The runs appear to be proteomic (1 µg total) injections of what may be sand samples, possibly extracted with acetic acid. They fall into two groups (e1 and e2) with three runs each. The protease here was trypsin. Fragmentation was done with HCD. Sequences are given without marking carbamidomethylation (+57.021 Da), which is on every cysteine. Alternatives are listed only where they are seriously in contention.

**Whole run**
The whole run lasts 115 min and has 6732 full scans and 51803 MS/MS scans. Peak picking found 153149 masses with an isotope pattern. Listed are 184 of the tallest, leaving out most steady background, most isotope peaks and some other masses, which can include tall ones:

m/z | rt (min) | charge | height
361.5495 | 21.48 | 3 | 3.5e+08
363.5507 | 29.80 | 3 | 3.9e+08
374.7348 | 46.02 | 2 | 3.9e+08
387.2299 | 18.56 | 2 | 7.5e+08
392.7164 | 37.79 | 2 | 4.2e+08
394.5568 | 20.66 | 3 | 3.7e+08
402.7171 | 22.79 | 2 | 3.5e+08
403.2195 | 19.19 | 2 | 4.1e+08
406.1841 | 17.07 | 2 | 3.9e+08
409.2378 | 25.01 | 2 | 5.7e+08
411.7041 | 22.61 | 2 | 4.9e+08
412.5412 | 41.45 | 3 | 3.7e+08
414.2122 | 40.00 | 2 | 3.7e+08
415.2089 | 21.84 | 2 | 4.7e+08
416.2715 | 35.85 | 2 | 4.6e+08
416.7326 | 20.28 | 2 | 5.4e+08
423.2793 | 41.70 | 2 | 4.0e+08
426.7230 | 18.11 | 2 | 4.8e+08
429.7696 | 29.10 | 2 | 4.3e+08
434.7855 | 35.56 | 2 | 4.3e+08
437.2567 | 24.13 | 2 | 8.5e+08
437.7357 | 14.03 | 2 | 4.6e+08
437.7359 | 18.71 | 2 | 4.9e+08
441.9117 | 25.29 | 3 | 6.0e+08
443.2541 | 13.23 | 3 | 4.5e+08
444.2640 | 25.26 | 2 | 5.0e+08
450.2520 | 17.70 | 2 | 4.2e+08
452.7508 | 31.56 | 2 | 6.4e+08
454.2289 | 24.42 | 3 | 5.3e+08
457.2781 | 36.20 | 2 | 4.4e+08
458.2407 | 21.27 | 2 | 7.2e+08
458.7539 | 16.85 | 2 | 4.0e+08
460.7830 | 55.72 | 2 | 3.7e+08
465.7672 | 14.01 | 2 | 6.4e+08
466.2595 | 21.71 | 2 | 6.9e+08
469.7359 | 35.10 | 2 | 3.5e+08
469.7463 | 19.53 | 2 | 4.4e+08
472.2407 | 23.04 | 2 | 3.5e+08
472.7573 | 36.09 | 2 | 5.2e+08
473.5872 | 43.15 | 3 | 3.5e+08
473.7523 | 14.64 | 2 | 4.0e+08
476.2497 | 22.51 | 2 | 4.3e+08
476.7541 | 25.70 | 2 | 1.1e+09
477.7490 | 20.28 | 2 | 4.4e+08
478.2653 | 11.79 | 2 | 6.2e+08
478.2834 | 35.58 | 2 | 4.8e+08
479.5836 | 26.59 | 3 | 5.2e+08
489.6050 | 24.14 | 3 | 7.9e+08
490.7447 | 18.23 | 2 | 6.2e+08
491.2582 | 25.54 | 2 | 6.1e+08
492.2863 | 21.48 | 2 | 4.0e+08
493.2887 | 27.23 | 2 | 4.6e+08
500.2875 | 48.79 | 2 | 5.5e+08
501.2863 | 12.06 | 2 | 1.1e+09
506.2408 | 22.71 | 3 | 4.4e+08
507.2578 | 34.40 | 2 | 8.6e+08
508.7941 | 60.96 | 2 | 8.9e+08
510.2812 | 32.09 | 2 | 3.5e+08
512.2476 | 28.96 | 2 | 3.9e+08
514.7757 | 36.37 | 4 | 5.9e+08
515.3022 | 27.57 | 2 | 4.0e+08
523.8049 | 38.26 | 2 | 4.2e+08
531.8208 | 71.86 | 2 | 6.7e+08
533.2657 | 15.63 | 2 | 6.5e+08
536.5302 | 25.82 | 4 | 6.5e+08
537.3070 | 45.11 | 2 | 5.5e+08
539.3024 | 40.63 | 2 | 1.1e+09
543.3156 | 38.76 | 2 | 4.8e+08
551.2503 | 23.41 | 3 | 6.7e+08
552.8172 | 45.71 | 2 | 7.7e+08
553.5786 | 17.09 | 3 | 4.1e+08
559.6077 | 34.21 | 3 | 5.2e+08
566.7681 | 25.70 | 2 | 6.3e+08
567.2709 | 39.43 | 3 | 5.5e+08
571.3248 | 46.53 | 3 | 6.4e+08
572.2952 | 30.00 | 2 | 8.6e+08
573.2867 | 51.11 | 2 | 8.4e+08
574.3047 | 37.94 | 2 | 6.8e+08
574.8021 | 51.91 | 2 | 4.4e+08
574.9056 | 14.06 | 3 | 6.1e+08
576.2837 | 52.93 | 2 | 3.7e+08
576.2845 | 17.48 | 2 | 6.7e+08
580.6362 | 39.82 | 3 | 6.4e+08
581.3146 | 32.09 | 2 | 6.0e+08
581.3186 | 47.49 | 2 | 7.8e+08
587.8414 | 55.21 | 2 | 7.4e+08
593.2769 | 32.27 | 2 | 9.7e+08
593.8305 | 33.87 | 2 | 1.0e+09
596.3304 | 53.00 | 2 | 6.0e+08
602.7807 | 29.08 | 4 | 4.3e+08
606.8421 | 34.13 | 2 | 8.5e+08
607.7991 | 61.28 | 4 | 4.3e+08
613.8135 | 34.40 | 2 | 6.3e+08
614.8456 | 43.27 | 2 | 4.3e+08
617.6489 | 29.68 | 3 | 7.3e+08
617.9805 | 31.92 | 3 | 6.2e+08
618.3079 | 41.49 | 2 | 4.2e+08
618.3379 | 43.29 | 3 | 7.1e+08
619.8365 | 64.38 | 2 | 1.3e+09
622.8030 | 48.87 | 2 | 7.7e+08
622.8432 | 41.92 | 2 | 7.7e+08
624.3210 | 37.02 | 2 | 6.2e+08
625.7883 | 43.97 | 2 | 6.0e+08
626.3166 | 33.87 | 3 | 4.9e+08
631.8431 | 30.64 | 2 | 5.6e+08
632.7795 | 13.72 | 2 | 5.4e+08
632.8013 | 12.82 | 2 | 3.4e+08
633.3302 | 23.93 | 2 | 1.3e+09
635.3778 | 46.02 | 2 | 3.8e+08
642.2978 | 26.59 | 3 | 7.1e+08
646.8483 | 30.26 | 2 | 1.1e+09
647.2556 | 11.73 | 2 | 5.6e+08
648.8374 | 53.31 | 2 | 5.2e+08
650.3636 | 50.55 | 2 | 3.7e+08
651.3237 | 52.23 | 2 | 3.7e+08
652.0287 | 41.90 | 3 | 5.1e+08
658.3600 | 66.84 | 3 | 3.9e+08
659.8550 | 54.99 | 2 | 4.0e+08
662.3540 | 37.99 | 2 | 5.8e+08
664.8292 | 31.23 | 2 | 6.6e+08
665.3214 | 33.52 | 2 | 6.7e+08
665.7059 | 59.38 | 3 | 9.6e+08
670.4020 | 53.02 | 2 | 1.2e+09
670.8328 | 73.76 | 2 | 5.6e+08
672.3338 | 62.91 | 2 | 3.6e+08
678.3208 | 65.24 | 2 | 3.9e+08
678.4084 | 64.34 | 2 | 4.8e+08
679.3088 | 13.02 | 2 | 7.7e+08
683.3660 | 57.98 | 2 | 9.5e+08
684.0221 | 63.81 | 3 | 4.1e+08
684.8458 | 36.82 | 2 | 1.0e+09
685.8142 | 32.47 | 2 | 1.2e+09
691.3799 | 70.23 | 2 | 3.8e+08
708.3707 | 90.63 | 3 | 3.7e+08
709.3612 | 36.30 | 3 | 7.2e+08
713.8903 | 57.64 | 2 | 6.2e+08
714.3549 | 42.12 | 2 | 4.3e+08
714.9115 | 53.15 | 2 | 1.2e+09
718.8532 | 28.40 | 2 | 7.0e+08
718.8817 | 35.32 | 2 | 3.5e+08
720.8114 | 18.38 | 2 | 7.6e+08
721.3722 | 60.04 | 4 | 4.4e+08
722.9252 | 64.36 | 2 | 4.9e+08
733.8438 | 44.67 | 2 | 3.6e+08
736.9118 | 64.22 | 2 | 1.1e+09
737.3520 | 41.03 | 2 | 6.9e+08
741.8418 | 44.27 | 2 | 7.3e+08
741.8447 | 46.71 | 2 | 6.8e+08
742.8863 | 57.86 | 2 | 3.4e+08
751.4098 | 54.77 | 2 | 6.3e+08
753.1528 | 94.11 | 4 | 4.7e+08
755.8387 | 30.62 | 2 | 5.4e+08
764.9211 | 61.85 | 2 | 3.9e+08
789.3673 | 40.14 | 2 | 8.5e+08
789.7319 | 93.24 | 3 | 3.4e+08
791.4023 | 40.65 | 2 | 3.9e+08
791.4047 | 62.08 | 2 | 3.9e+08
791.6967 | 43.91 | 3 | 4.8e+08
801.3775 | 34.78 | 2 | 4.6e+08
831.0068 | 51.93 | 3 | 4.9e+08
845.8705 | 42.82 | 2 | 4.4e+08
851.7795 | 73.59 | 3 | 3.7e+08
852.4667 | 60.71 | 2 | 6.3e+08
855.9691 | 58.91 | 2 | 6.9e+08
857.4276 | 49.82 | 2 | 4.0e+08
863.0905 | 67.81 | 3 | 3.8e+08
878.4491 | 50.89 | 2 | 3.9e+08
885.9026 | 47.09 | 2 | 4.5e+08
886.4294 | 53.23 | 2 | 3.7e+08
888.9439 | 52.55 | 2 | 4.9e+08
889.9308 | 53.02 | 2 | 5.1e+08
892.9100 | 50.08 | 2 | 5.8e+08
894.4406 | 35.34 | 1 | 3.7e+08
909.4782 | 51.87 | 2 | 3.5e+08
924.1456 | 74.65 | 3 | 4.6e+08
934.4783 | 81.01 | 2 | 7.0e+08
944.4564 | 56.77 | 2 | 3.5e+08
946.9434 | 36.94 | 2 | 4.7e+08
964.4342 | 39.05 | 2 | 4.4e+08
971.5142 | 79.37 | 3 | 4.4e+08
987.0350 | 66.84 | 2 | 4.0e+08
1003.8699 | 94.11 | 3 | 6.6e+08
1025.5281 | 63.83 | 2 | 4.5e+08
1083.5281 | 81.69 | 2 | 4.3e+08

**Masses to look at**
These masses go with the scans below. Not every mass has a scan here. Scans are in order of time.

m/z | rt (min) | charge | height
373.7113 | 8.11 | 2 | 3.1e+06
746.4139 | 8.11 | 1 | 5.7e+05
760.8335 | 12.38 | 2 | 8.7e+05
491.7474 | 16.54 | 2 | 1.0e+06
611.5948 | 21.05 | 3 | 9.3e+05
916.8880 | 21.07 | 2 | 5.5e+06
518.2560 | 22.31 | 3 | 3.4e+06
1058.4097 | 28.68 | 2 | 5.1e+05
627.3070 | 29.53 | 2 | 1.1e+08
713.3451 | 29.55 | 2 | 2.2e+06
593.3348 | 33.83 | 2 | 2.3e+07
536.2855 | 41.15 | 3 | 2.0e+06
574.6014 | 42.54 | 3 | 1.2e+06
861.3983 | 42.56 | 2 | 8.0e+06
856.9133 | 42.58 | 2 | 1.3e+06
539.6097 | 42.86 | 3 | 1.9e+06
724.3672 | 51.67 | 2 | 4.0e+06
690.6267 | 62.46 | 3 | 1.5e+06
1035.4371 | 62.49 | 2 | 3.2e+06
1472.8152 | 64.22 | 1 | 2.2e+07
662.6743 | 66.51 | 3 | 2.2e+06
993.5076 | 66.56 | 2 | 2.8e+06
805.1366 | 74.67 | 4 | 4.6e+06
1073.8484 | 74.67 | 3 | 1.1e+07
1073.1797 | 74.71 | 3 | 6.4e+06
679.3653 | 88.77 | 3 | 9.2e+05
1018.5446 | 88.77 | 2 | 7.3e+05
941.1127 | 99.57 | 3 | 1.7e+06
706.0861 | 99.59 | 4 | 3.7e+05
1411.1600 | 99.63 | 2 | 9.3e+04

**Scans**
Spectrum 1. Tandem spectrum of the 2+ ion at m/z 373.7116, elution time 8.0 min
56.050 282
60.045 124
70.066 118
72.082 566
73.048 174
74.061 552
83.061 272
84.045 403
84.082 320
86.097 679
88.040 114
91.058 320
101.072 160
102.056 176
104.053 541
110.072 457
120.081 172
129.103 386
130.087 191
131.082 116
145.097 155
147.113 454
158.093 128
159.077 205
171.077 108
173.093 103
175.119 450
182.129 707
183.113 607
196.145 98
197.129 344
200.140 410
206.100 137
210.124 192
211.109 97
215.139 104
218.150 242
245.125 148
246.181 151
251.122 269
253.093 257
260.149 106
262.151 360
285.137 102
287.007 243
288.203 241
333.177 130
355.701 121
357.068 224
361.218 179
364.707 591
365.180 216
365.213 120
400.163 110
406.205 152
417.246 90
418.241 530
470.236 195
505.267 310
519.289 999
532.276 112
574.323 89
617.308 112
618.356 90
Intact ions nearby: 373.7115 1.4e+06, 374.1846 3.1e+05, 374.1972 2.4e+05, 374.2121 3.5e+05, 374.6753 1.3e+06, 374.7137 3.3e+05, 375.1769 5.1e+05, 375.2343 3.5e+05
Ions assigned: 175.119 = y1 | 262.151 = y2 | 361.218 = y3 | 418.241 = y4 | 519.289 = y5 | 260.149 = y5 2+ | 618.356 = y6 | 158.093 = y1-NH3 | 245.125 = y2-NH3 | 210.124 = b2-H2O | 211.109 = b2-NH3 | 101.072 = a1 | 200.140 = a2 | 364.707 = parent-H2O 2+ | 60.045 = immonium S | 72.082 = immonium V | 74.061 = immonium T | 84.045 = immonium Q-NH3
Shortlist:
#1 QVTGVSR | very strong, 98%

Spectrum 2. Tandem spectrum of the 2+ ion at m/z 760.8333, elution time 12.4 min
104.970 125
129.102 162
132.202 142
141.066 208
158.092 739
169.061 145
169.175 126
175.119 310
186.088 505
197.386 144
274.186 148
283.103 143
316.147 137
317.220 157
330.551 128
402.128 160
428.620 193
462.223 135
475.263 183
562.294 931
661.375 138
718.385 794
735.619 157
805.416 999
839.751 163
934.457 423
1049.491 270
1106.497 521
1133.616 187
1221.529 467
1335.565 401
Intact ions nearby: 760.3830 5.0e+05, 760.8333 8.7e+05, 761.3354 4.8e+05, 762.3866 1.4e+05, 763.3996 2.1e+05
Ions assigned: 175.119 = y1 | 274.186 = y2 | 475.263 = y4 | 562.294 = y5 | 661.375 = y6 | 718.385 = y7 | 805.416 = y8 | 934.457 = y9 | 1049.491 = y10 | 1106.497 = y11 | 1221.529 = y12 | 1335.565 = y13 | 186.088 = b2 | 169.061 = b2-NH3 | 283.103 = b3-NH3 | 158.092 = a2 | 402.128 = internal-NDGD
Shortlist:
#1 NANDGDESGVSSNVR | very strong, 99%

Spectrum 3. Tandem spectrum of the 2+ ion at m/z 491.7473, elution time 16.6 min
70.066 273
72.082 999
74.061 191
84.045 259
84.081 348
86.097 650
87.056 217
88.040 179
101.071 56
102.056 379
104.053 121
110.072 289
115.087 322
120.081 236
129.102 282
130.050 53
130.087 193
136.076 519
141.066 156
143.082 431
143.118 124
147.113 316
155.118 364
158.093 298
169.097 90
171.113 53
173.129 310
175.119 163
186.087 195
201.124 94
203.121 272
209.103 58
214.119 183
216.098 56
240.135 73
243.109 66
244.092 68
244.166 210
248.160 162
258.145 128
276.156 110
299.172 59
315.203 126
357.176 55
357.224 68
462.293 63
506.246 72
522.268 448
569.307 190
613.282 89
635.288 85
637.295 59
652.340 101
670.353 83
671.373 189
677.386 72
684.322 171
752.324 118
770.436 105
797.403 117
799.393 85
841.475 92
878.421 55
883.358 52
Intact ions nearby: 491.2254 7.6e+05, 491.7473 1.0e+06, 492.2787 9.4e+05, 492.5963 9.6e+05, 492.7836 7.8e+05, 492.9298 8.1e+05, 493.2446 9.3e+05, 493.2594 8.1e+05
Ions assigned: 147.113 = y1 | 276.156 = y2 | 613.282 = y5 | 684.322 = y6 | 797.403 = y7 | 186.087 = b2 | 299.172 = b3 | 129.102 = y1-H2O | 130.087 = y1-NH3 | 258.145 = y2-H2O | 87.056 = a1 | 158.093 = a2 | 84.045 = immonium E-H2O | 84.081 = immonium K-NH3 | 86.097 = immonium L/I | 102.056 = immonium E | 136.076 = immonium Y
Shortlist:
#1 NALASYSEK | very strong, 99%
Further peaks fit a co-eluting peptide: SLRPDTENTTITK [z=3] - 201.124 = b2 | 248.160 = y2 | 357.224 = b3 | 462.293 = y4 | 569.307 = b5 | 670.353 = b6 | 677.386 = y6 | 799.393 = b7

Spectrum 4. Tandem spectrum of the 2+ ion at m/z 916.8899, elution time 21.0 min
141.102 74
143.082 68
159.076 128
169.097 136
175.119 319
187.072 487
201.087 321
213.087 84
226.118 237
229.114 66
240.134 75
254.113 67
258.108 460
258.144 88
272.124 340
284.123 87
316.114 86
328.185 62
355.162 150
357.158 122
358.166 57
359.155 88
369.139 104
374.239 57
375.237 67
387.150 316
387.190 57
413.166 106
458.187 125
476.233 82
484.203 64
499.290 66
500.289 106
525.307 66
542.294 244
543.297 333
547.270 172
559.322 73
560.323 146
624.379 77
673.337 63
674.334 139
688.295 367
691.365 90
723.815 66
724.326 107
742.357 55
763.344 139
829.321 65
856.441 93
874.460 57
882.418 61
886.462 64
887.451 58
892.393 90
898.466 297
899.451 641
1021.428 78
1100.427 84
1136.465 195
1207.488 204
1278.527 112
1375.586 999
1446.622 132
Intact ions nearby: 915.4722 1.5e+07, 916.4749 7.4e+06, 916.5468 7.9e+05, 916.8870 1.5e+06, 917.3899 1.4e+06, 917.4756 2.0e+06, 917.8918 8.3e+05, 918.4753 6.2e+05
Ions assigned: 476.233 = y4 | 547.270 = y5 | 763.344 = y7 | 892.393 = y8 | 1021.428 = y9 | 1136.465 = y10 | 1207.488 = y11 | 1278.527 = y12 | 1375.586 = y13 | 688.295 = y13 2+ | 1446.622 = y14 | 723.815 = y14 2+ | 187.072 = b2 | 258.108 = b3 | 387.150 = b4 | 458.187 = b5 | 258.144 = y2-H2O | 387.190 = y3-H2O | 369.139 = b4-H2O | 159.076 = a2 | 359.155 = a4 | 141.102 = internal-AP-CO | 143.082 = internal-AA | 169.097 = internal-AP | 201.087 = internal-AE | 240.134 = internal-APA | 254.113 = internal-AAE-H2O | 272.124 = internal-AAE | 316.114 = internal-ADE | 355.162 = internal-PAAD | 484.203 = internal-PAADE
Shortlist:
#1 DAAEAPAADEESEAAEEK | very strong, 99%

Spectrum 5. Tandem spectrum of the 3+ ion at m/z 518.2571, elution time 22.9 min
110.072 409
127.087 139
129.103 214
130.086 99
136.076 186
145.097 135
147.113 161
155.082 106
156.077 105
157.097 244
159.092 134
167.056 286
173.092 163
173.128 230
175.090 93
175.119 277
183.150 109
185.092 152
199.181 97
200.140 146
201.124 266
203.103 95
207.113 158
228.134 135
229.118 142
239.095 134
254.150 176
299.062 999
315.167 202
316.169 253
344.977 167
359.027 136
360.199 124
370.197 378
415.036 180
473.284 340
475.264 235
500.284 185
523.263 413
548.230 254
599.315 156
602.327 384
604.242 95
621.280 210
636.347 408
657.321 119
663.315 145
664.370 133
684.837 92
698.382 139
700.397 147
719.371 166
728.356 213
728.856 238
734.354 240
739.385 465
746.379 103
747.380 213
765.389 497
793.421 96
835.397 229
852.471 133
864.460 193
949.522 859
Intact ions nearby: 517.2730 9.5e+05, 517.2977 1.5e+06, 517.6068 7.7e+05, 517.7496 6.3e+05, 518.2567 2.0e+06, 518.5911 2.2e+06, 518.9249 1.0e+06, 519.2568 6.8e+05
Ions assigned: 175.119 = y1 | 473.284 = y4 | 602.327 = y5 | 739.385 = y6 | 370.197 = y6 2+ | 852.471 = y7 | 949.522 = y8 | 475.264 = y8 2+ | 684.837 = y13 2+ | 728.356 = y14 2+ | 185.092 = b2 | 604.242 = b7 | 157.097 = a2 | 110.072 = immonium H | 728.856 = y14 2+ isotope
Shortlist:
#1 PSGGSSMPIHEAINR | very strong, 99%

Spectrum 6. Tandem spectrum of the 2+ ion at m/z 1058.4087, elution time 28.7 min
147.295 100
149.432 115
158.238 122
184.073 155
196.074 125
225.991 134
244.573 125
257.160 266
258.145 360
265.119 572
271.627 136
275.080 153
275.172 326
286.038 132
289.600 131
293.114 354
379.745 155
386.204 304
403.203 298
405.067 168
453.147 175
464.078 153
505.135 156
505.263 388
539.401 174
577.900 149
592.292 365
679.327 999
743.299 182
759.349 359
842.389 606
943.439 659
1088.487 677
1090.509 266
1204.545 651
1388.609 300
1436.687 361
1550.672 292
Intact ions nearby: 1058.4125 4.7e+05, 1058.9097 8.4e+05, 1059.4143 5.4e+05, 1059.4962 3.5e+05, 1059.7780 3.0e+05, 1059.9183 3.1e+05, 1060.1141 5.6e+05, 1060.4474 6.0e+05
Ions assigned: 275.172 = y2 | 505.263 = y4 | 592.292 = y5 | 679.327 = y6 | 842.389 = y7 | 943.439 = y8 | 1090.509 = y9 | 1204.545 = y10 | 293.114 = b2 | 453.147 = b3 | 257.160 = y2-H2O | 258.145 = y2-NH3 | 386.204 = y3-H2O | 265.119 = a2 | 275.080 = internal-CN | 505.135 = internal-CNDD
Shortlist:
#1 YECNDDDNFTYSSTEQK | very strong, 99%

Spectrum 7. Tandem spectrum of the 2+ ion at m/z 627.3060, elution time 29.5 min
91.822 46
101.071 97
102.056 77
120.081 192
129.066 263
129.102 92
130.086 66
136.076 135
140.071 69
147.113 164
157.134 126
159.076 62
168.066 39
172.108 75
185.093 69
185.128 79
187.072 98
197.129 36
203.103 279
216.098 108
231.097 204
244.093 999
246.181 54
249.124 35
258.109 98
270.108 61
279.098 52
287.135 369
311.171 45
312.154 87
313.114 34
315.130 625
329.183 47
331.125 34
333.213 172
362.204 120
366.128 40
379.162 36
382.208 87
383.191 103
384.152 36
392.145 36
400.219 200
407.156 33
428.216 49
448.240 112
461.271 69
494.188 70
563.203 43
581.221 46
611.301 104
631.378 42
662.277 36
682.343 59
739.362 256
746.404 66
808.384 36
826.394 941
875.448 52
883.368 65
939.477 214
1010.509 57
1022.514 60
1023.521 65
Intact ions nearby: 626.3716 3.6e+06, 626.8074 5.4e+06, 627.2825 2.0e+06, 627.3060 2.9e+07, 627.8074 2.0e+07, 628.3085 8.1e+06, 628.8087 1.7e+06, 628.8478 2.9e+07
Ions assigned: 147.113 = y1 | 246.181 = y2 | 333.213 = y3 | 448.240 = y4 | 611.301 = y5 | 682.343 = y6 | 739.362 = y7 | 826.394 = y8 | 939.477 = y9 | 1010.509 = y10 | 129.066 = b2 | 244.093 = b3 | 315.130 = b4 | 428.216 = b5 | 129.102 = y1-H2O | 130.086 = y1-NH3 | 808.384 = y8-H2O | 101.071 = a2 | 216.098 = a3 | 287.135 = a4 | 400.219 = a5 | 157.134 = internal-AI-CO | 159.076 = internal-DA-CO | 185.128 = internal-AI | 187.072 = internal-DA | 279.098 = internal-YD | 329.183 = internal-AISG | 366.128 = internal-YDS | 379.162 = internal-SGAY | 407.156 = internal-GAYD | 136.076 = immonium Y
Shortlist:
#1 AGDAISGAYDSVK | very strong, 99%

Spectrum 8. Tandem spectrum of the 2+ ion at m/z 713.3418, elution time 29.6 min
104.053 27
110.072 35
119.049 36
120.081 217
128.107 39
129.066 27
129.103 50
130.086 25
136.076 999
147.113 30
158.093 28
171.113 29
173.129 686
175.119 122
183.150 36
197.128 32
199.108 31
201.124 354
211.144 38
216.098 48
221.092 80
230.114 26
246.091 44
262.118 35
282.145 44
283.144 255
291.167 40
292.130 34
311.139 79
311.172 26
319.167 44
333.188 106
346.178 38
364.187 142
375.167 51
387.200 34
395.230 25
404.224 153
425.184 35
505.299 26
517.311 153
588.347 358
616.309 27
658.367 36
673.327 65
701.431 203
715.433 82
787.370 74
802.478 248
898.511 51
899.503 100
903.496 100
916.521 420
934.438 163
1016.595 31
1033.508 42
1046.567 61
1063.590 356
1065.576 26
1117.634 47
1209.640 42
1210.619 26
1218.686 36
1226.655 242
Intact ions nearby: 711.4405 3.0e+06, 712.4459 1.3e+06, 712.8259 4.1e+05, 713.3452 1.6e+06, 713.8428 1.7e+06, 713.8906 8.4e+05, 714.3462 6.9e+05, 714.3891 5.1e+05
Ions assigned: 175.119 = y1 | 616.309 = y5 | 673.327 = y6 | 787.370 = y7 | 934.438 = y8 | 1033.508 = y9 | 221.092 = b2 | 292.130 = b3 | 158.093 = y1-NH3 | 387.200 = y3-H2O | 375.167 = b4-H2O | 230.114 = internal-GAT | 120.081 = immonium F | 136.076 = immonium Y
Shortlist:
#1 YGATVFNGPNTER | very strong, 99%
Further peaks fit a co-eluting peptide: SIYFNTLALAGTR [z=2] - 201.124 = b2 | 333.188 = y3 | 364.187 = b3 | 404.224 = y4 | 517.311 = y5 | 588.347 = y6 | 701.431 = y7 | 802.478 = y8 | 916.521 = y9 | 1063.590 = y10 | 1226.655 = y11

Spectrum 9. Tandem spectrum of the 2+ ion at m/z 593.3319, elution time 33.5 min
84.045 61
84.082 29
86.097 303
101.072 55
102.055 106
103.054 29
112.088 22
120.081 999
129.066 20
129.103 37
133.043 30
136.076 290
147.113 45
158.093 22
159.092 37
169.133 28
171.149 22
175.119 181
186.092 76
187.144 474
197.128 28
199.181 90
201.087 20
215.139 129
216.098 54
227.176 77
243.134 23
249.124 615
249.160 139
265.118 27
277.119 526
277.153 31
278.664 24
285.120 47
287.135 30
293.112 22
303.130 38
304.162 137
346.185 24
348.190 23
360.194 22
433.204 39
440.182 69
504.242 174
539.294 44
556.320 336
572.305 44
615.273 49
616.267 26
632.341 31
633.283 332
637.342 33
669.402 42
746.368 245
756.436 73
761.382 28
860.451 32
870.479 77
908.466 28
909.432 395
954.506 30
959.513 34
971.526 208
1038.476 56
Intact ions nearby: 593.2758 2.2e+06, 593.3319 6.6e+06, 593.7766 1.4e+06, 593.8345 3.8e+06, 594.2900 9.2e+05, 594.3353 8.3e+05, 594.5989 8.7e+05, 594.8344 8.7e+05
Ions assigned: 175.119 = y1 | 346.185 = y3 | 556.320 = y5 | 278.664 = y5 2+ | 669.402 = y6 | 756.436 = y7 | 870.479 = y8 | 971.526 = y9 | 215.139 = b2 | 158.093 = y1-NH3 | 539.294 = y5-NH3 | 954.506 = y9-NH3 | 197.128 = b2-H2O | 187.144 = a2 | 285.120 = internal-TNS-H2O | 303.130 = internal-TNS | 86.097 = immonium L/I | 112.088 = immonium R-NH3
Shortlist:
#1 TITNSLPLGNR | very strong, 99%
Further peaks fit a co-eluting peptide: FEYIEAEER [z=2] - 277.119 = b2 | 304.162 = y2 | 433.204 = y3 | 440.182 = b3 | 504.242 = y4 | 633.283 = y5 | 746.368 = y6 | 909.432 = y7 | 1038.476 = y8

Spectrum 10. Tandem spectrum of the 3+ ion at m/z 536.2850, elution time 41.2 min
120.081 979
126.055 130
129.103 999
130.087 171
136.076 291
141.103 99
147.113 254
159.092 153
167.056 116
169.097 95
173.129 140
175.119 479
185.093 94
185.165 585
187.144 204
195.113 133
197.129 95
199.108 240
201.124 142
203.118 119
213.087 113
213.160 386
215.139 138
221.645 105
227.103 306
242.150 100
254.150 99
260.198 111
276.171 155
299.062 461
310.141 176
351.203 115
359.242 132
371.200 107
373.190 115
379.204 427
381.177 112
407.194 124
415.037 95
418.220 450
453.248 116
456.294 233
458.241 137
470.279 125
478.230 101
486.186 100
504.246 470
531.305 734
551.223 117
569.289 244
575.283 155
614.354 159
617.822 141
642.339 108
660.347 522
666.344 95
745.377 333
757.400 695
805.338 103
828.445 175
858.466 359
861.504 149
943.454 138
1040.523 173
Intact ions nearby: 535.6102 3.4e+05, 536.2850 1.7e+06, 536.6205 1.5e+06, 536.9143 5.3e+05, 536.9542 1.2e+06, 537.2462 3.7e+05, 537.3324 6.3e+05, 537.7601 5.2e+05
Ions assigned: 175.119 = y1 | 418.220 = y3 | 531.305 = y4 | 660.347 = y5 | 757.400 = y6 | 379.204 = y6 2+ | 828.445 = y7 | 1040.523 = y9 | 569.289 = y10 2+ | 617.822 = y11 2+ | 666.344 = y12 2+ | 276.171 = b2 | 470.279 = b4 | 642.339 = y5-H2O | 453.248 = b4-NH3 | 310.141 = internal-PPD | 381.177 = internal-PPDA | 407.194 = internal-PPPD | 478.230 = internal-PPPDA | 504.246 = internal-PPPPD | 575.283 = internal-PPPPDA | 120.081 = immonium F | 159.092 = immonium W
Shortlist:
#1 FKPPPPDAPEIGWR | very strong, 99%

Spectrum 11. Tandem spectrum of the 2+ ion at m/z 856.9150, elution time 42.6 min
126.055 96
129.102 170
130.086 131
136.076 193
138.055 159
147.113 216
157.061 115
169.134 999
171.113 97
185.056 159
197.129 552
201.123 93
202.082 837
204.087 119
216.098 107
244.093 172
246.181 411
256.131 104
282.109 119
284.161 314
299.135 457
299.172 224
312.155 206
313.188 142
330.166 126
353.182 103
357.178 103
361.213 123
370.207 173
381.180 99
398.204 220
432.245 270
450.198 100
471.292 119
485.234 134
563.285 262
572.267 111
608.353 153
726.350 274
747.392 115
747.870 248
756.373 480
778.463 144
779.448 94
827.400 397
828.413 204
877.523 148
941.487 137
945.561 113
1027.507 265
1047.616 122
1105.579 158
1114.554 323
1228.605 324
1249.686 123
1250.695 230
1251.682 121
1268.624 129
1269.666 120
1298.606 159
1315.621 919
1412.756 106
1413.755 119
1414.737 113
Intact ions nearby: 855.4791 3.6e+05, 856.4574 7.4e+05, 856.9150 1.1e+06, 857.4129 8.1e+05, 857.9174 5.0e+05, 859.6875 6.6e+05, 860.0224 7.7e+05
Ions assigned: 147.113 = y1 | 246.181 = y2 | 361.213 = y3 | 432.245 = y4 | 563.285 = y5 | 726.350 = y6 | 827.400 = y7 | 1027.507 = y9 | 1114.554 = y10 | 1228.605 = y11 | 1315.621 = y12 | 756.373 = y14 2+ | 202.082 = b2 | 299.135 = b3 | 398.204 = b4 | 485.234 = b5 | 129.102 = y1-H2O | 130.086 = y1-NH3 | 1298.606 = y12-NH3 | 747.870 = y14-NH3 2+ | 185.056 = b2-NH3 | 282.109 = b3-NH3 | 381.180 = b4-NH3 | 370.207 = a4 | 169.134 = internal-PV-CO | 197.129 = internal-PV | 201.123 = internal-SL | 284.161 = internal-PVS | 572.267 = internal-PVSNSS | 136.076 = immonium Y
Shortlist:
#1 SNPVSNSSLTYMADVK | very strong, 99%
Further peaks fit a co-eluting peptide: LGQYSDGIVGIHGPGIK [z=2] - 171.113 = b2 | 299.172 = b3 | 471.292 = y5 | 608.353 = y6 | 778.463 = y8 | 877.523 = y9 | 1249.686 = y13 | 1412.756 = y14

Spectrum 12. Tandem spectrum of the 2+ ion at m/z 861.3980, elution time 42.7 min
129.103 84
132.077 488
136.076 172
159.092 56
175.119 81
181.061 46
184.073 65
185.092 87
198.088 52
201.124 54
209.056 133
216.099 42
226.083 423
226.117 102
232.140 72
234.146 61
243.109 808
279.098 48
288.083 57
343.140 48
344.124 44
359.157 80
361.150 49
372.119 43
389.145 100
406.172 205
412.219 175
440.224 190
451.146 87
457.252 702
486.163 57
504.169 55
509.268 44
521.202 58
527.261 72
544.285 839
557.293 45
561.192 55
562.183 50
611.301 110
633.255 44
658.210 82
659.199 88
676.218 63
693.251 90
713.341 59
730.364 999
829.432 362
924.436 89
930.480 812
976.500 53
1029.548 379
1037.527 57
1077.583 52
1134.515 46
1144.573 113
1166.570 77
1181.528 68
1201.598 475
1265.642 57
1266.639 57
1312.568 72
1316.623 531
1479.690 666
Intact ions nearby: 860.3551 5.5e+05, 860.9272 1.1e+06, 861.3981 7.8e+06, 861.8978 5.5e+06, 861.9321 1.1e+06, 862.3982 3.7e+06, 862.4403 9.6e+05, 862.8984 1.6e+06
Ions assigned: 175.119 = y1 | 232.140 = y2 | 457.252 = y4 | 544.285 = y5 | 730.364 = y6 | 829.432 = y7 | 930.480 = y8 | 1029.548 = y9 | 1144.573 = y10 | 1201.598 = y11 | 1316.623 = y12 | 1479.690 = y13 | 243.109 = b2 | 406.172 = b3 | 521.202 = b4 | 693.251 = b6 | 440.224 = y4-NH3 | 527.261 = y5-NH3 | 713.341 = y6-NH3 | 226.083 = b2-NH3 | 389.145 = b3-NH3 | 504.169 = b4-NH3 | 561.192 = b5-NH3 | 676.218 = b6-NH3 | 185.092 = internal-SP | 201.124 = internal-VT | 226.117 = internal-PQ | 279.098 = internal-YD | 288.083 = internal-DGD | 451.146 = internal-YDGD | 136.076 = immonium Y | 159.092 = immonium W
Shortlist:
#1 NQYDGDVTVWSPQGR | very strong, 99%

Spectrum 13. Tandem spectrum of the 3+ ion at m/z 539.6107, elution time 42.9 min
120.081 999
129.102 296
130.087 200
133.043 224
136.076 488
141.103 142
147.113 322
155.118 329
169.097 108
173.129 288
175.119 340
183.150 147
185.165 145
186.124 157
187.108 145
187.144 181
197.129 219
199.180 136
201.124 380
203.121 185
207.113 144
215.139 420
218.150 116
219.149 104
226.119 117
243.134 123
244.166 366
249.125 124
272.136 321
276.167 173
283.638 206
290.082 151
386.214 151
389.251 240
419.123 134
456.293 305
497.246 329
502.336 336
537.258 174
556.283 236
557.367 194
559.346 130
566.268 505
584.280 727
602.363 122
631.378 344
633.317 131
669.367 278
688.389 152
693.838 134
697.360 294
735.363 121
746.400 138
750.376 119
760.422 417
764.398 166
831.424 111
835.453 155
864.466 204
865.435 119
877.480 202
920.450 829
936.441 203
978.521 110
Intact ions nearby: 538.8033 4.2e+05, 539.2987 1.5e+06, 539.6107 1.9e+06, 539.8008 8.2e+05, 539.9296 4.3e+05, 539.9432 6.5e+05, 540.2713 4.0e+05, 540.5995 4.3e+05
Ions assigned: 175.119 = y1 | 276.167 = y2 | 389.251 = y3 | 502.336 = y4 | 631.378 = y5 | 760.422 = y6 | 920.450 = y7 | 272.136 = b2 | 497.246 = b4 | 249.125 = b4 2+ | 584.280 = b5 | 697.360 = b6 | 186.124 = y3-H2O 2+ | 566.268 = b5-H2O | 283.638 = b5-H2O 2+ | 556.283 = a5 | 669.367 = a6 | 419.123 = internal-CEE | 133.043 = immonium C(cam)
Shortlist:
#1 RDPQSICEELLTR | very strong, 99%

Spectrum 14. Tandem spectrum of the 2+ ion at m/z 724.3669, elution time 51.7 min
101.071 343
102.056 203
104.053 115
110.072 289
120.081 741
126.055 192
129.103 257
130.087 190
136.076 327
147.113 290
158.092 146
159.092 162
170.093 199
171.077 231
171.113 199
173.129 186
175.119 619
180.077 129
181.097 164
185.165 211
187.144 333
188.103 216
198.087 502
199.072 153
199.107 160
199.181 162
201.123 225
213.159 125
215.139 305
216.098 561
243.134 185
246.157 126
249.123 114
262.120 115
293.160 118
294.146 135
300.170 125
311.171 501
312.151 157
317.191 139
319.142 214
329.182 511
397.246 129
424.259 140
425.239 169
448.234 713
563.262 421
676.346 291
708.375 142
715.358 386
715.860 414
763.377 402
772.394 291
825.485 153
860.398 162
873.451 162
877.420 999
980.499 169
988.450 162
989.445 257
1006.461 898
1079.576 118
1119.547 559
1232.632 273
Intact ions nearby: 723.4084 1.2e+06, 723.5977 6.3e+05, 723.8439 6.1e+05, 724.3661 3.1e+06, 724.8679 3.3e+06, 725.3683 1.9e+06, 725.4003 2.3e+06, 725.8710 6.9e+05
Ions assigned: 175.119 = y1 | 246.157 = y2 | 317.191 = y3 | 448.234 = y4 | 563.262 = y5 | 676.346 = y6 | 763.377 = y7 | 877.420 = y8 | 1006.461 = y9 | 1119.547 = y10 | 1232.632 = y11 | 216.098 = b2 | 329.182 = b3 | 158.092 = y1-NH3 | 300.170 = y3-NH3 | 860.398 = y8-NH3 | 988.450 = y9-H2O | 989.445 = y9-NH3 | 198.087 = b2-H2O | 199.072 = b2-NH3 | 311.171 = b3-H2O | 424.259 = b4-H2O | 425.239 = b4-NH3 | 101.071 = a1 | 188.103 = a2 | 715.358 = parent-H2O 2+ | 173.129 = internal-SL-CO | 201.123 = internal-SL | 215.139 = internal-LE-CO | 243.134 = internal-LE | 102.056 = immonium E | 104.053 = immonium M | 715.860 = parent-H2O 2+ isotope
Shortlist:
#1 QSLLENSIDMAAR | very strong, 99%

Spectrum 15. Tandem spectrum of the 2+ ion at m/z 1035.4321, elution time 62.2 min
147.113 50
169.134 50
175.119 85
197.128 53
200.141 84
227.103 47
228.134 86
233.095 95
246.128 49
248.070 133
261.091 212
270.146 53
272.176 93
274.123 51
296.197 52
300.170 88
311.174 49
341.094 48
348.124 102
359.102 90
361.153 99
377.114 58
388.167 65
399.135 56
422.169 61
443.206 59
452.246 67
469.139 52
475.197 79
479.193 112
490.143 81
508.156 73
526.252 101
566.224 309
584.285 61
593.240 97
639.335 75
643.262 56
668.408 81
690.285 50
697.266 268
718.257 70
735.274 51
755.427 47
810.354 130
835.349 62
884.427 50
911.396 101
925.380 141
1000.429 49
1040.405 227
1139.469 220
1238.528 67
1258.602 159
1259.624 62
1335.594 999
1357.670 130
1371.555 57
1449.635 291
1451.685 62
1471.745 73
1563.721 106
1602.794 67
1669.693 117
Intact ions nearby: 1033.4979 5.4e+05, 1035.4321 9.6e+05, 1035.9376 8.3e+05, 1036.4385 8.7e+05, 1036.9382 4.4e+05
Ions assigned: 147.113 = y1 | 422.169 = y3 | 479.193 = y4 | 566.224 = y5 | 697.266 = y6 | 810.354 = y7 | 925.380 = y8 | 1040.405 = y9 | 1139.469 = y10 | 1238.528 = y11 | 1335.594 = y12 | 1449.635 = y13 | 261.091 = b2 | 348.124 = b3 | 508.156 = b4 | 735.274 = b6 | 490.143 = b4-H2O | 718.257 = b6-NH3 | 233.095 = a2 | 169.134 = internal-PV-CO | 197.128 = internal-PV | 200.141 = internal-LN-CO | 228.134 = internal-LN | 246.128 = internal-CL-CO | 248.070 = internal-SC | 274.123 = internal-CL | 296.197 = internal-PVV | 311.174 = internal-NPV | 359.102 = internal-ESC-H2O | 361.153 = internal-SCL | 377.114 = internal-ESC | 388.167 = internal-CLN | 475.197 = internal-SCLN | 526.252 = internal-PVVDD | 639.335 = internal-PVVDDI
Shortlist:
#1 MESCLNPVVDDIMSGCDK | strong, 90%

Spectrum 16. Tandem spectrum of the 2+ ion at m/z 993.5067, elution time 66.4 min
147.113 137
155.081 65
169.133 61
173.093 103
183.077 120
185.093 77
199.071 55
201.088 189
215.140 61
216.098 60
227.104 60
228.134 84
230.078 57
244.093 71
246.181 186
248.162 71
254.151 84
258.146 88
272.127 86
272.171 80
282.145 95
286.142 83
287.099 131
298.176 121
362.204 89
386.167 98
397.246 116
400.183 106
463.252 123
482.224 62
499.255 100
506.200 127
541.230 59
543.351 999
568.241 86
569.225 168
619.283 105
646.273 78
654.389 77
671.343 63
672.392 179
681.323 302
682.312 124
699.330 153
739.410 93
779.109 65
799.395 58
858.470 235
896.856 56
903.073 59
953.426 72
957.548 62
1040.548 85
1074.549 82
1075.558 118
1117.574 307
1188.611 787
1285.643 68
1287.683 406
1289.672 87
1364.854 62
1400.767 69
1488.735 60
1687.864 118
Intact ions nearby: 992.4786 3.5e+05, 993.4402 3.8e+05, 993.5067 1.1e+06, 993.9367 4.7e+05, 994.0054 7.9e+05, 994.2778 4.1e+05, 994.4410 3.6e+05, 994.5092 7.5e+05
Ions assigned: 147.113 = y1 | 246.181 = y2 | 543.351 = y5 | 672.392 = y6 | 858.470 = y7 | 957.548 = y8 | 1117.574 = y9 | 1188.611 = y10 | 1287.683 = y11 | 1400.767 = y12 | 201.088 = b2 | 699.330 = b7 | 654.389 = y6-H2O | 183.077 = b2-H2O | 282.145 = b3-H2O | 568.241 = b6-H2O | 569.225 = b6-NH3 | 681.323 = b7-H2O | 682.312 = b7-NH3 | 173.093 = a2 | 185.093 = internal-PS | 227.104 = internal-EP | 228.134 = internal-NL | 230.078 = internal-DN | 272.127 = internal-VGD | 287.099 = internal-GDN | 298.176 = internal-PSI | 386.167 = internal-VGDN | 397.246 = internal-PSIV | 400.183 = internal-GDNL
Shortlist:
#1 EAVGDNLVACVWEPSIVK | very strong, 99%

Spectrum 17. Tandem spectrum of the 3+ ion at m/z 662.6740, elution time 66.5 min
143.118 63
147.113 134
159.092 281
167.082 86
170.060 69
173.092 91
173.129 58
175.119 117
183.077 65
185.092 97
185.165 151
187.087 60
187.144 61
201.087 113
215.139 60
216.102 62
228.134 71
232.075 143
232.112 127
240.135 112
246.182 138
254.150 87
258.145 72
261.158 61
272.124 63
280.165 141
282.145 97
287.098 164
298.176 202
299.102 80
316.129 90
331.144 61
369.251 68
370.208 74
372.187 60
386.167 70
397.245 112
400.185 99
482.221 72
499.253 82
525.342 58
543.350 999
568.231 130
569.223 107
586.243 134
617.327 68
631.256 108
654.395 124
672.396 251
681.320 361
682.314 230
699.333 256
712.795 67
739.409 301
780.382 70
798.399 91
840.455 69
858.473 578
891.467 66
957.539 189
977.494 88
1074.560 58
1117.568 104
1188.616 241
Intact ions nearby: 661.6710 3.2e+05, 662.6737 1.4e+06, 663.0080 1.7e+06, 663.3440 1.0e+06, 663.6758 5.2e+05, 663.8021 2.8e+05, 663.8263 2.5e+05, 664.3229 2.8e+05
The same neutral mass as scan 16, at another charge and at about the same time. Recurring here: scan 16's y1, y2, y5, y6, y7, y8, y9 and y10.
Ions assigned: 147.113 = y1 | 246.182 = y2 | 543.350 = y5 | 672.396 = y6 | 858.473 = y7 | 957.539 = y8 | 1117.568 = y9 | 1188.616 = y10 | 201.087 = b2 | 586.243 = b6 | 699.333 = b7 | 798.399 = b8 | 215.139 = y4-NH3 2+ | 525.342 = y5-H2O | 840.455 = y7-H2O | 183.077 = b2-H2O | 282.145 = b3-H2O | 568.231 = b6-H2O | 569.223 = b6-NH3 | 681.320 = b7-H2O | 780.382 = b8-H2O | 173.092 = a2 | 167.082 = internal-PS-H2O | 185.092 = internal-PS | 228.134 = internal-NL | 232.075 = internal-AC | 272.124 = internal-VGD | 280.165 = internal-PSI-H2O | 287.098 = internal-GDN | 298.176 = internal-PSI | 316.129 = internal-WE | 331.144 = internal-VAC | 386.167 = internal-VGDN | 397.245 = internal-PSIV | 400.185 = internal-GDNL | 159.092 = immonium W
Shortlist:
#1 EAVGDNLVACVWEPSIVK | very strong, 99%

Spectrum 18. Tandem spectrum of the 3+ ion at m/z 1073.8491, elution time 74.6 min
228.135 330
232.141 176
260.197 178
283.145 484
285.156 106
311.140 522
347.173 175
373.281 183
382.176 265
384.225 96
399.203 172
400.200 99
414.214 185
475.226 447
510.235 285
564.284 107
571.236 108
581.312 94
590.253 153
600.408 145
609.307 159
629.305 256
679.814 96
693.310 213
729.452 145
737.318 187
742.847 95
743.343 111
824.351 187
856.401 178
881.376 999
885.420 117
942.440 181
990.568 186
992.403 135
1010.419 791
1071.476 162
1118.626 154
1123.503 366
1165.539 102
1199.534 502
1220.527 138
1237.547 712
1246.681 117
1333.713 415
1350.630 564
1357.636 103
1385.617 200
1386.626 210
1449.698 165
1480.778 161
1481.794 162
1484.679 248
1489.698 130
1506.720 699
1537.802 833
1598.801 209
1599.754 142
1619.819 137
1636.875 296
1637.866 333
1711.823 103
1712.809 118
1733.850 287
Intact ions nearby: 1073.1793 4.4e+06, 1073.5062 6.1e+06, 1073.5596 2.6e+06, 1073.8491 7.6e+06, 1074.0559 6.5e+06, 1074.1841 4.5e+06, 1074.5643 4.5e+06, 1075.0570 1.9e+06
Ions assigned: 232.141 = y2 | 475.226 = y4 | 590.253 = y5 | 737.318 = y6 | 824.351 = y7 | 881.376 = y8 | 1010.419 = y9 | 1123.503 = y10 | 1237.547 = y11 | 1350.630 = y12 | 1449.698 = y13 | 1506.720 = y14 | 1733.850 = y16 | 414.214 = b3 | 629.305 = b6 | 942.440 = b9 | 1071.476 = b10 | 1199.534 = b11 | 1385.617 = b12 | 693.310 = b12 2+ | 1484.679 = b13 | 742.847 = b13 2+ | 1711.823 = b15 | 856.401 = b15 2+ | 992.403 = y9-H2O | 1220.527 = y11-NH3 | 1489.698 = y14-NH3 | 228.135 = internal-NI | 285.156 = internal-NIG | 384.225 = internal-VNIG | 400.200 = internal-WVN | 571.236 = internal-PTDEQ | 743.343 = b13 2+ isotope | 1386.626 = b12 isotope
Shortlist:
#1 YIHGGTPTDEQWVNIGVLNLEGSFDNEGR selected as M+2 | very strong, 99%

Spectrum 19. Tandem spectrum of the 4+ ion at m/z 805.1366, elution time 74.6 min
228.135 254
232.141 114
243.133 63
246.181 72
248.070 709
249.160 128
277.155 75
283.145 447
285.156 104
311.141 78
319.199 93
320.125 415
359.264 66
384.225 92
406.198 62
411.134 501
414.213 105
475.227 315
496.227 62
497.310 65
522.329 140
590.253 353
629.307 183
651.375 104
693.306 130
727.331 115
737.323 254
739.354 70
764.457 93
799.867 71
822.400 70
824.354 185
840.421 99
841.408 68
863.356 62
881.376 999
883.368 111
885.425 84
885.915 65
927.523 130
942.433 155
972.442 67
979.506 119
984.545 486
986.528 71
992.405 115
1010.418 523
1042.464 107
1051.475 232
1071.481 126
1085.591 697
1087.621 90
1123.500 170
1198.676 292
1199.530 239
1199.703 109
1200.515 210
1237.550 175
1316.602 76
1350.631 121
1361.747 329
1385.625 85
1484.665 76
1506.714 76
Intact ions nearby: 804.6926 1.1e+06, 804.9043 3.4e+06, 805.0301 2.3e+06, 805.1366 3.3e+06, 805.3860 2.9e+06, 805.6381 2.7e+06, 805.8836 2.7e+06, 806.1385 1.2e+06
Ions assigned: 232.141 = y2 | 475.227 = y4 | 590.253 = y5 | 737.323 = y6 | 824.354 = y7 | 881.376 = y8 | 1010.418 = y9 | 1123.500 = y10 | 1237.550 = y11 | 1350.631 = y12 | 1506.714 = y14 | 277.155 = b2 | 414.213 = b3 | 629.307 = b6 | 942.433 = b9 | 1071.481 = b10 | 1199.530 = b11 | 1385.625 = b12 | 693.306 = b12 2+ | 799.867 = b14 2+ | 992.405 = y9-H2O | 249.160 = a2 | 228.135 = internal-NI | 243.133 = internal-LE | 285.156 = internal-NIG | 384.225 = internal-VNIG
Shortlist:
#1 YIHGGTPTDEQWVNIGVLNLEGSFDNEGR | very strong, 99%

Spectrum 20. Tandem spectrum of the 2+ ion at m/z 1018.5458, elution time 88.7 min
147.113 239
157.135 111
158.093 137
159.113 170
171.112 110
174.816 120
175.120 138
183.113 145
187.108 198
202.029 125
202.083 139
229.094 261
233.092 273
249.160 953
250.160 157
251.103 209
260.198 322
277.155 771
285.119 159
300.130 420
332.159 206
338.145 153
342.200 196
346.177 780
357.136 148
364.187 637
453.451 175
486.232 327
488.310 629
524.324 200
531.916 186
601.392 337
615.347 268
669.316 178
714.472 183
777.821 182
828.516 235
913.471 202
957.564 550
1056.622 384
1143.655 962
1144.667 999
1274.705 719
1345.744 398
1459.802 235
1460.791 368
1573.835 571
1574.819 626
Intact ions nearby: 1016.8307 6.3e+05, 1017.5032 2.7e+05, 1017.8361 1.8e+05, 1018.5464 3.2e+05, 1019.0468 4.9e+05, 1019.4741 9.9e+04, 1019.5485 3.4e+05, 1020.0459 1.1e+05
Ions assigned: 147.113 = y1 | 260.198 = y2 | 488.310 = y4 | 601.392 = y5 | 714.472 = y6 | 828.516 = y7 | 957.564 = y8 | 1056.622 = y9 | 1143.655 = y10 | 1274.705 = y11 | 1345.744 = y12 | 1459.802 = y13 | 1573.835 = y14 | 277.155 = b2 | 364.187 = b3 | 346.177 = b3-H2O | 249.160 = a2 | 159.113 = internal-SV-CO | 187.108 = internal-SV | 229.094 = internal-NN | 233.092 = internal-YS-H2O | 251.103 = internal-YS | 300.130 = internal-NNA | 1144.667 = y10 isotope
Shortlist:
#1 IYSVNNAMSVENLIDLLK | very strong, 99%

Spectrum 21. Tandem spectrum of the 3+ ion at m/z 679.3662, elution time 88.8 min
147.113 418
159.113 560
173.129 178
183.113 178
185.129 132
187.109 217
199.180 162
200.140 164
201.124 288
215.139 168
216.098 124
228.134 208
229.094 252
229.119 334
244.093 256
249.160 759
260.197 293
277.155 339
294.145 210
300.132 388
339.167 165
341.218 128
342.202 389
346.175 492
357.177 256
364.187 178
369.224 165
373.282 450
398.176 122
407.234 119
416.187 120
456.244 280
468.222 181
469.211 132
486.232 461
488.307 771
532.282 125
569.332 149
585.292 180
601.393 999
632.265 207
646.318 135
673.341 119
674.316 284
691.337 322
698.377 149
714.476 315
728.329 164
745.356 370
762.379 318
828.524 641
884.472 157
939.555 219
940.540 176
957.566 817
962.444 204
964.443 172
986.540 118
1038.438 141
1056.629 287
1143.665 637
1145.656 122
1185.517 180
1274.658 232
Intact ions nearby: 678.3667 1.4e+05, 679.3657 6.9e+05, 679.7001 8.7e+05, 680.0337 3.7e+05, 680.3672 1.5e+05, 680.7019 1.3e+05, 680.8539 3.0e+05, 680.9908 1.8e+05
The same neutral mass as scan 20, in a different charge state and at about the same time. The peaks in common include scan 20's y2, y4, y5, y6, y7, y8, y9 and y10.
Ions assigned: 147.113 = y1 | 260.197 = y2 | 373.282 = y3 | 488.307 = y4 | 601.393 = y5 | 714.476 = y6 | 828.524 = y7 | 957.566 = y8 | 1056.629 = y9 | 1143.665 = y10 | 277.155 = b2 | 364.187 = b3 | 691.337 = b6 | 762.379 = b7 | 939.555 = y8-H2O | 940.540 = y8-NH3 | 346.175 = b3-H2O | 674.316 = b6-NH3 | 745.356 = b7-NH3 | 962.444 = b9-H2O | 249.160 = a2 | 159.113 = internal-SV-CO | 187.109 = internal-SV | 200.140 = internal-NL-CO | 201.124 = internal-VE-CO | 216.098 = internal-EN-CO | 228.134 = internal-NL | 229.094 = internal-NN | 229.119 = internal-VE | 244.093 = internal-EN | 300.132 = internal-NNA | 339.167 = internal-ENL-H2O | 341.218 = internal-NLI | 342.202 = internal-LID | 357.177 = internal-ENL | 456.244 = internal-VENL
Shortlist:
#1 IYSVNNAMSVENLIDLLK | very strong, 99%

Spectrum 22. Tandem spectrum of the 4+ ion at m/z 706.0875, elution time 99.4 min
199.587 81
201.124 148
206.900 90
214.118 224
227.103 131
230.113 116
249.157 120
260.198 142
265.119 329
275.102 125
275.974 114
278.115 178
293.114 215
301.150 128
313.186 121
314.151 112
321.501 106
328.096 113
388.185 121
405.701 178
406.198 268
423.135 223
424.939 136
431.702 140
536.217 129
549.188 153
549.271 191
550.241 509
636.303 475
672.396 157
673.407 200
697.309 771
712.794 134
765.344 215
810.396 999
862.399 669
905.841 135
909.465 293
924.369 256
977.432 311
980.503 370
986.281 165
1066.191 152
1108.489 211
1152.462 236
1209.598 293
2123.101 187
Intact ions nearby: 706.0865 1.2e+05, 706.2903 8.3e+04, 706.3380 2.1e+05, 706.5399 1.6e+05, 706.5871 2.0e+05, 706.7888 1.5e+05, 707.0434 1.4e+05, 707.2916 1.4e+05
Ions assigned: 550.241 = y4 | 697.309 = y5 | 810.396 = y6 | 405.701 = y6 2+ | 909.465 = y7 | 980.503 = y8 | 1209.598 = y10 | 423.135 = b3 | 536.217 = b4 | 924.369 = b7 | 301.150 = internal-TQA | 313.186 = internal-NVV
Shortlist:
#1 FDCLCDLYNVVNVTQAVIFCNTR | strong, 90%

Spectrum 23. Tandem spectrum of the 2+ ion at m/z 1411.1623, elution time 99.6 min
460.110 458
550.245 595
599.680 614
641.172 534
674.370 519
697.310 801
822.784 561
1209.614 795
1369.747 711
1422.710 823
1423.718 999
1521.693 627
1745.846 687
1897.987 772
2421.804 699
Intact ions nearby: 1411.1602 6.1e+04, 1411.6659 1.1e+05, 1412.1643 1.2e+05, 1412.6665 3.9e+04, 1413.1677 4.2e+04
The same neutral mass as scan 22, in a different charge state and at about the same time. The peaks in common include scan 22's y4, y5 and y10.
Ions assigned: 550.245 = y4 | 697.310 = y5 | 1209.614 = y10 | 1422.710 = y12 | 1897.987 = y16 | 1423.718 = y12 isotope
Shortlist:
#1 FDCLCDLYNVVNVTQAVIFCNTR | weak, 60%

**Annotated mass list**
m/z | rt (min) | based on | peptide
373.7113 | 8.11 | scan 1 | QVTGVSR
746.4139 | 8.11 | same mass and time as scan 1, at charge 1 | QVTGVSR
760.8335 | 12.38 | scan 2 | NANDGDESGVSSNVR
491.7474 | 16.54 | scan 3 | NALASYSEK
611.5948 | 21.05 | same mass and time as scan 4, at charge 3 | DAAEAPAADEESEAAEEK
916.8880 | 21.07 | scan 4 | DAAEAPAADEESEAAEEK
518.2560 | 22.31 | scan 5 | PSGGSSMPIHEAINR
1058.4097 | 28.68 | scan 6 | YECNDDDNFTYSSTEQK
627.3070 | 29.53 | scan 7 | AGDAISGAYDSVK
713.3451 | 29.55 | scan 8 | YGATVFNGPNTER
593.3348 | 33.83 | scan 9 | TITNSLPLGNR
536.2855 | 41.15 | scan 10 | FKPPPPDAPEIGWR
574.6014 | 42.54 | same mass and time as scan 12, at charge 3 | NQYDGDVTVWSPQGR
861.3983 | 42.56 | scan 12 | NQYDGDVTVWSPQGR
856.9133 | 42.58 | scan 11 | SNPVSNSSLTYMADVK
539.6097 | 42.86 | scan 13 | RDPQSICEELLTR
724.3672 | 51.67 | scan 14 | QSLLENSIDMAAR
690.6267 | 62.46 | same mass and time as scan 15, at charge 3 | MESCLNPVVDDIMSGCDK
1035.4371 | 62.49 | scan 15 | MESCLNPVVDDIMSGCDK
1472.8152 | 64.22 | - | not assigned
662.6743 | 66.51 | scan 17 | EAVGDNLVACVWEPSIVK
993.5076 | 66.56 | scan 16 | EAVGDNLVACVWEPSIVK
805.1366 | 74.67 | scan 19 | YIHGGTPTDEQWVNIGVLNLEGSFDNEGR
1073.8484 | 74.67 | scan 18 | YIHGGTPTDEQWVNIGVLNLEGSFDNEGR selected as M+2
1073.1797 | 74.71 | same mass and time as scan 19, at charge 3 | YIHGGTPTDEQWVNIGVLNLEGSFDNEGR
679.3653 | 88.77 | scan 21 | IYSVNNAMSVENLIDLLK
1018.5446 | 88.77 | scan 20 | IYSVNNAMSVENLIDLLK
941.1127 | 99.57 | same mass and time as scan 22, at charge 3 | FDCLCDLYNVVNVTQAVIFCNTR
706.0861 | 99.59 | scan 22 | FDCLCDLYNVVNVTQAVIFCNTR
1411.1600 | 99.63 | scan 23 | FDCLCDLYNVVNVTQAVIFCNTR (uncertain)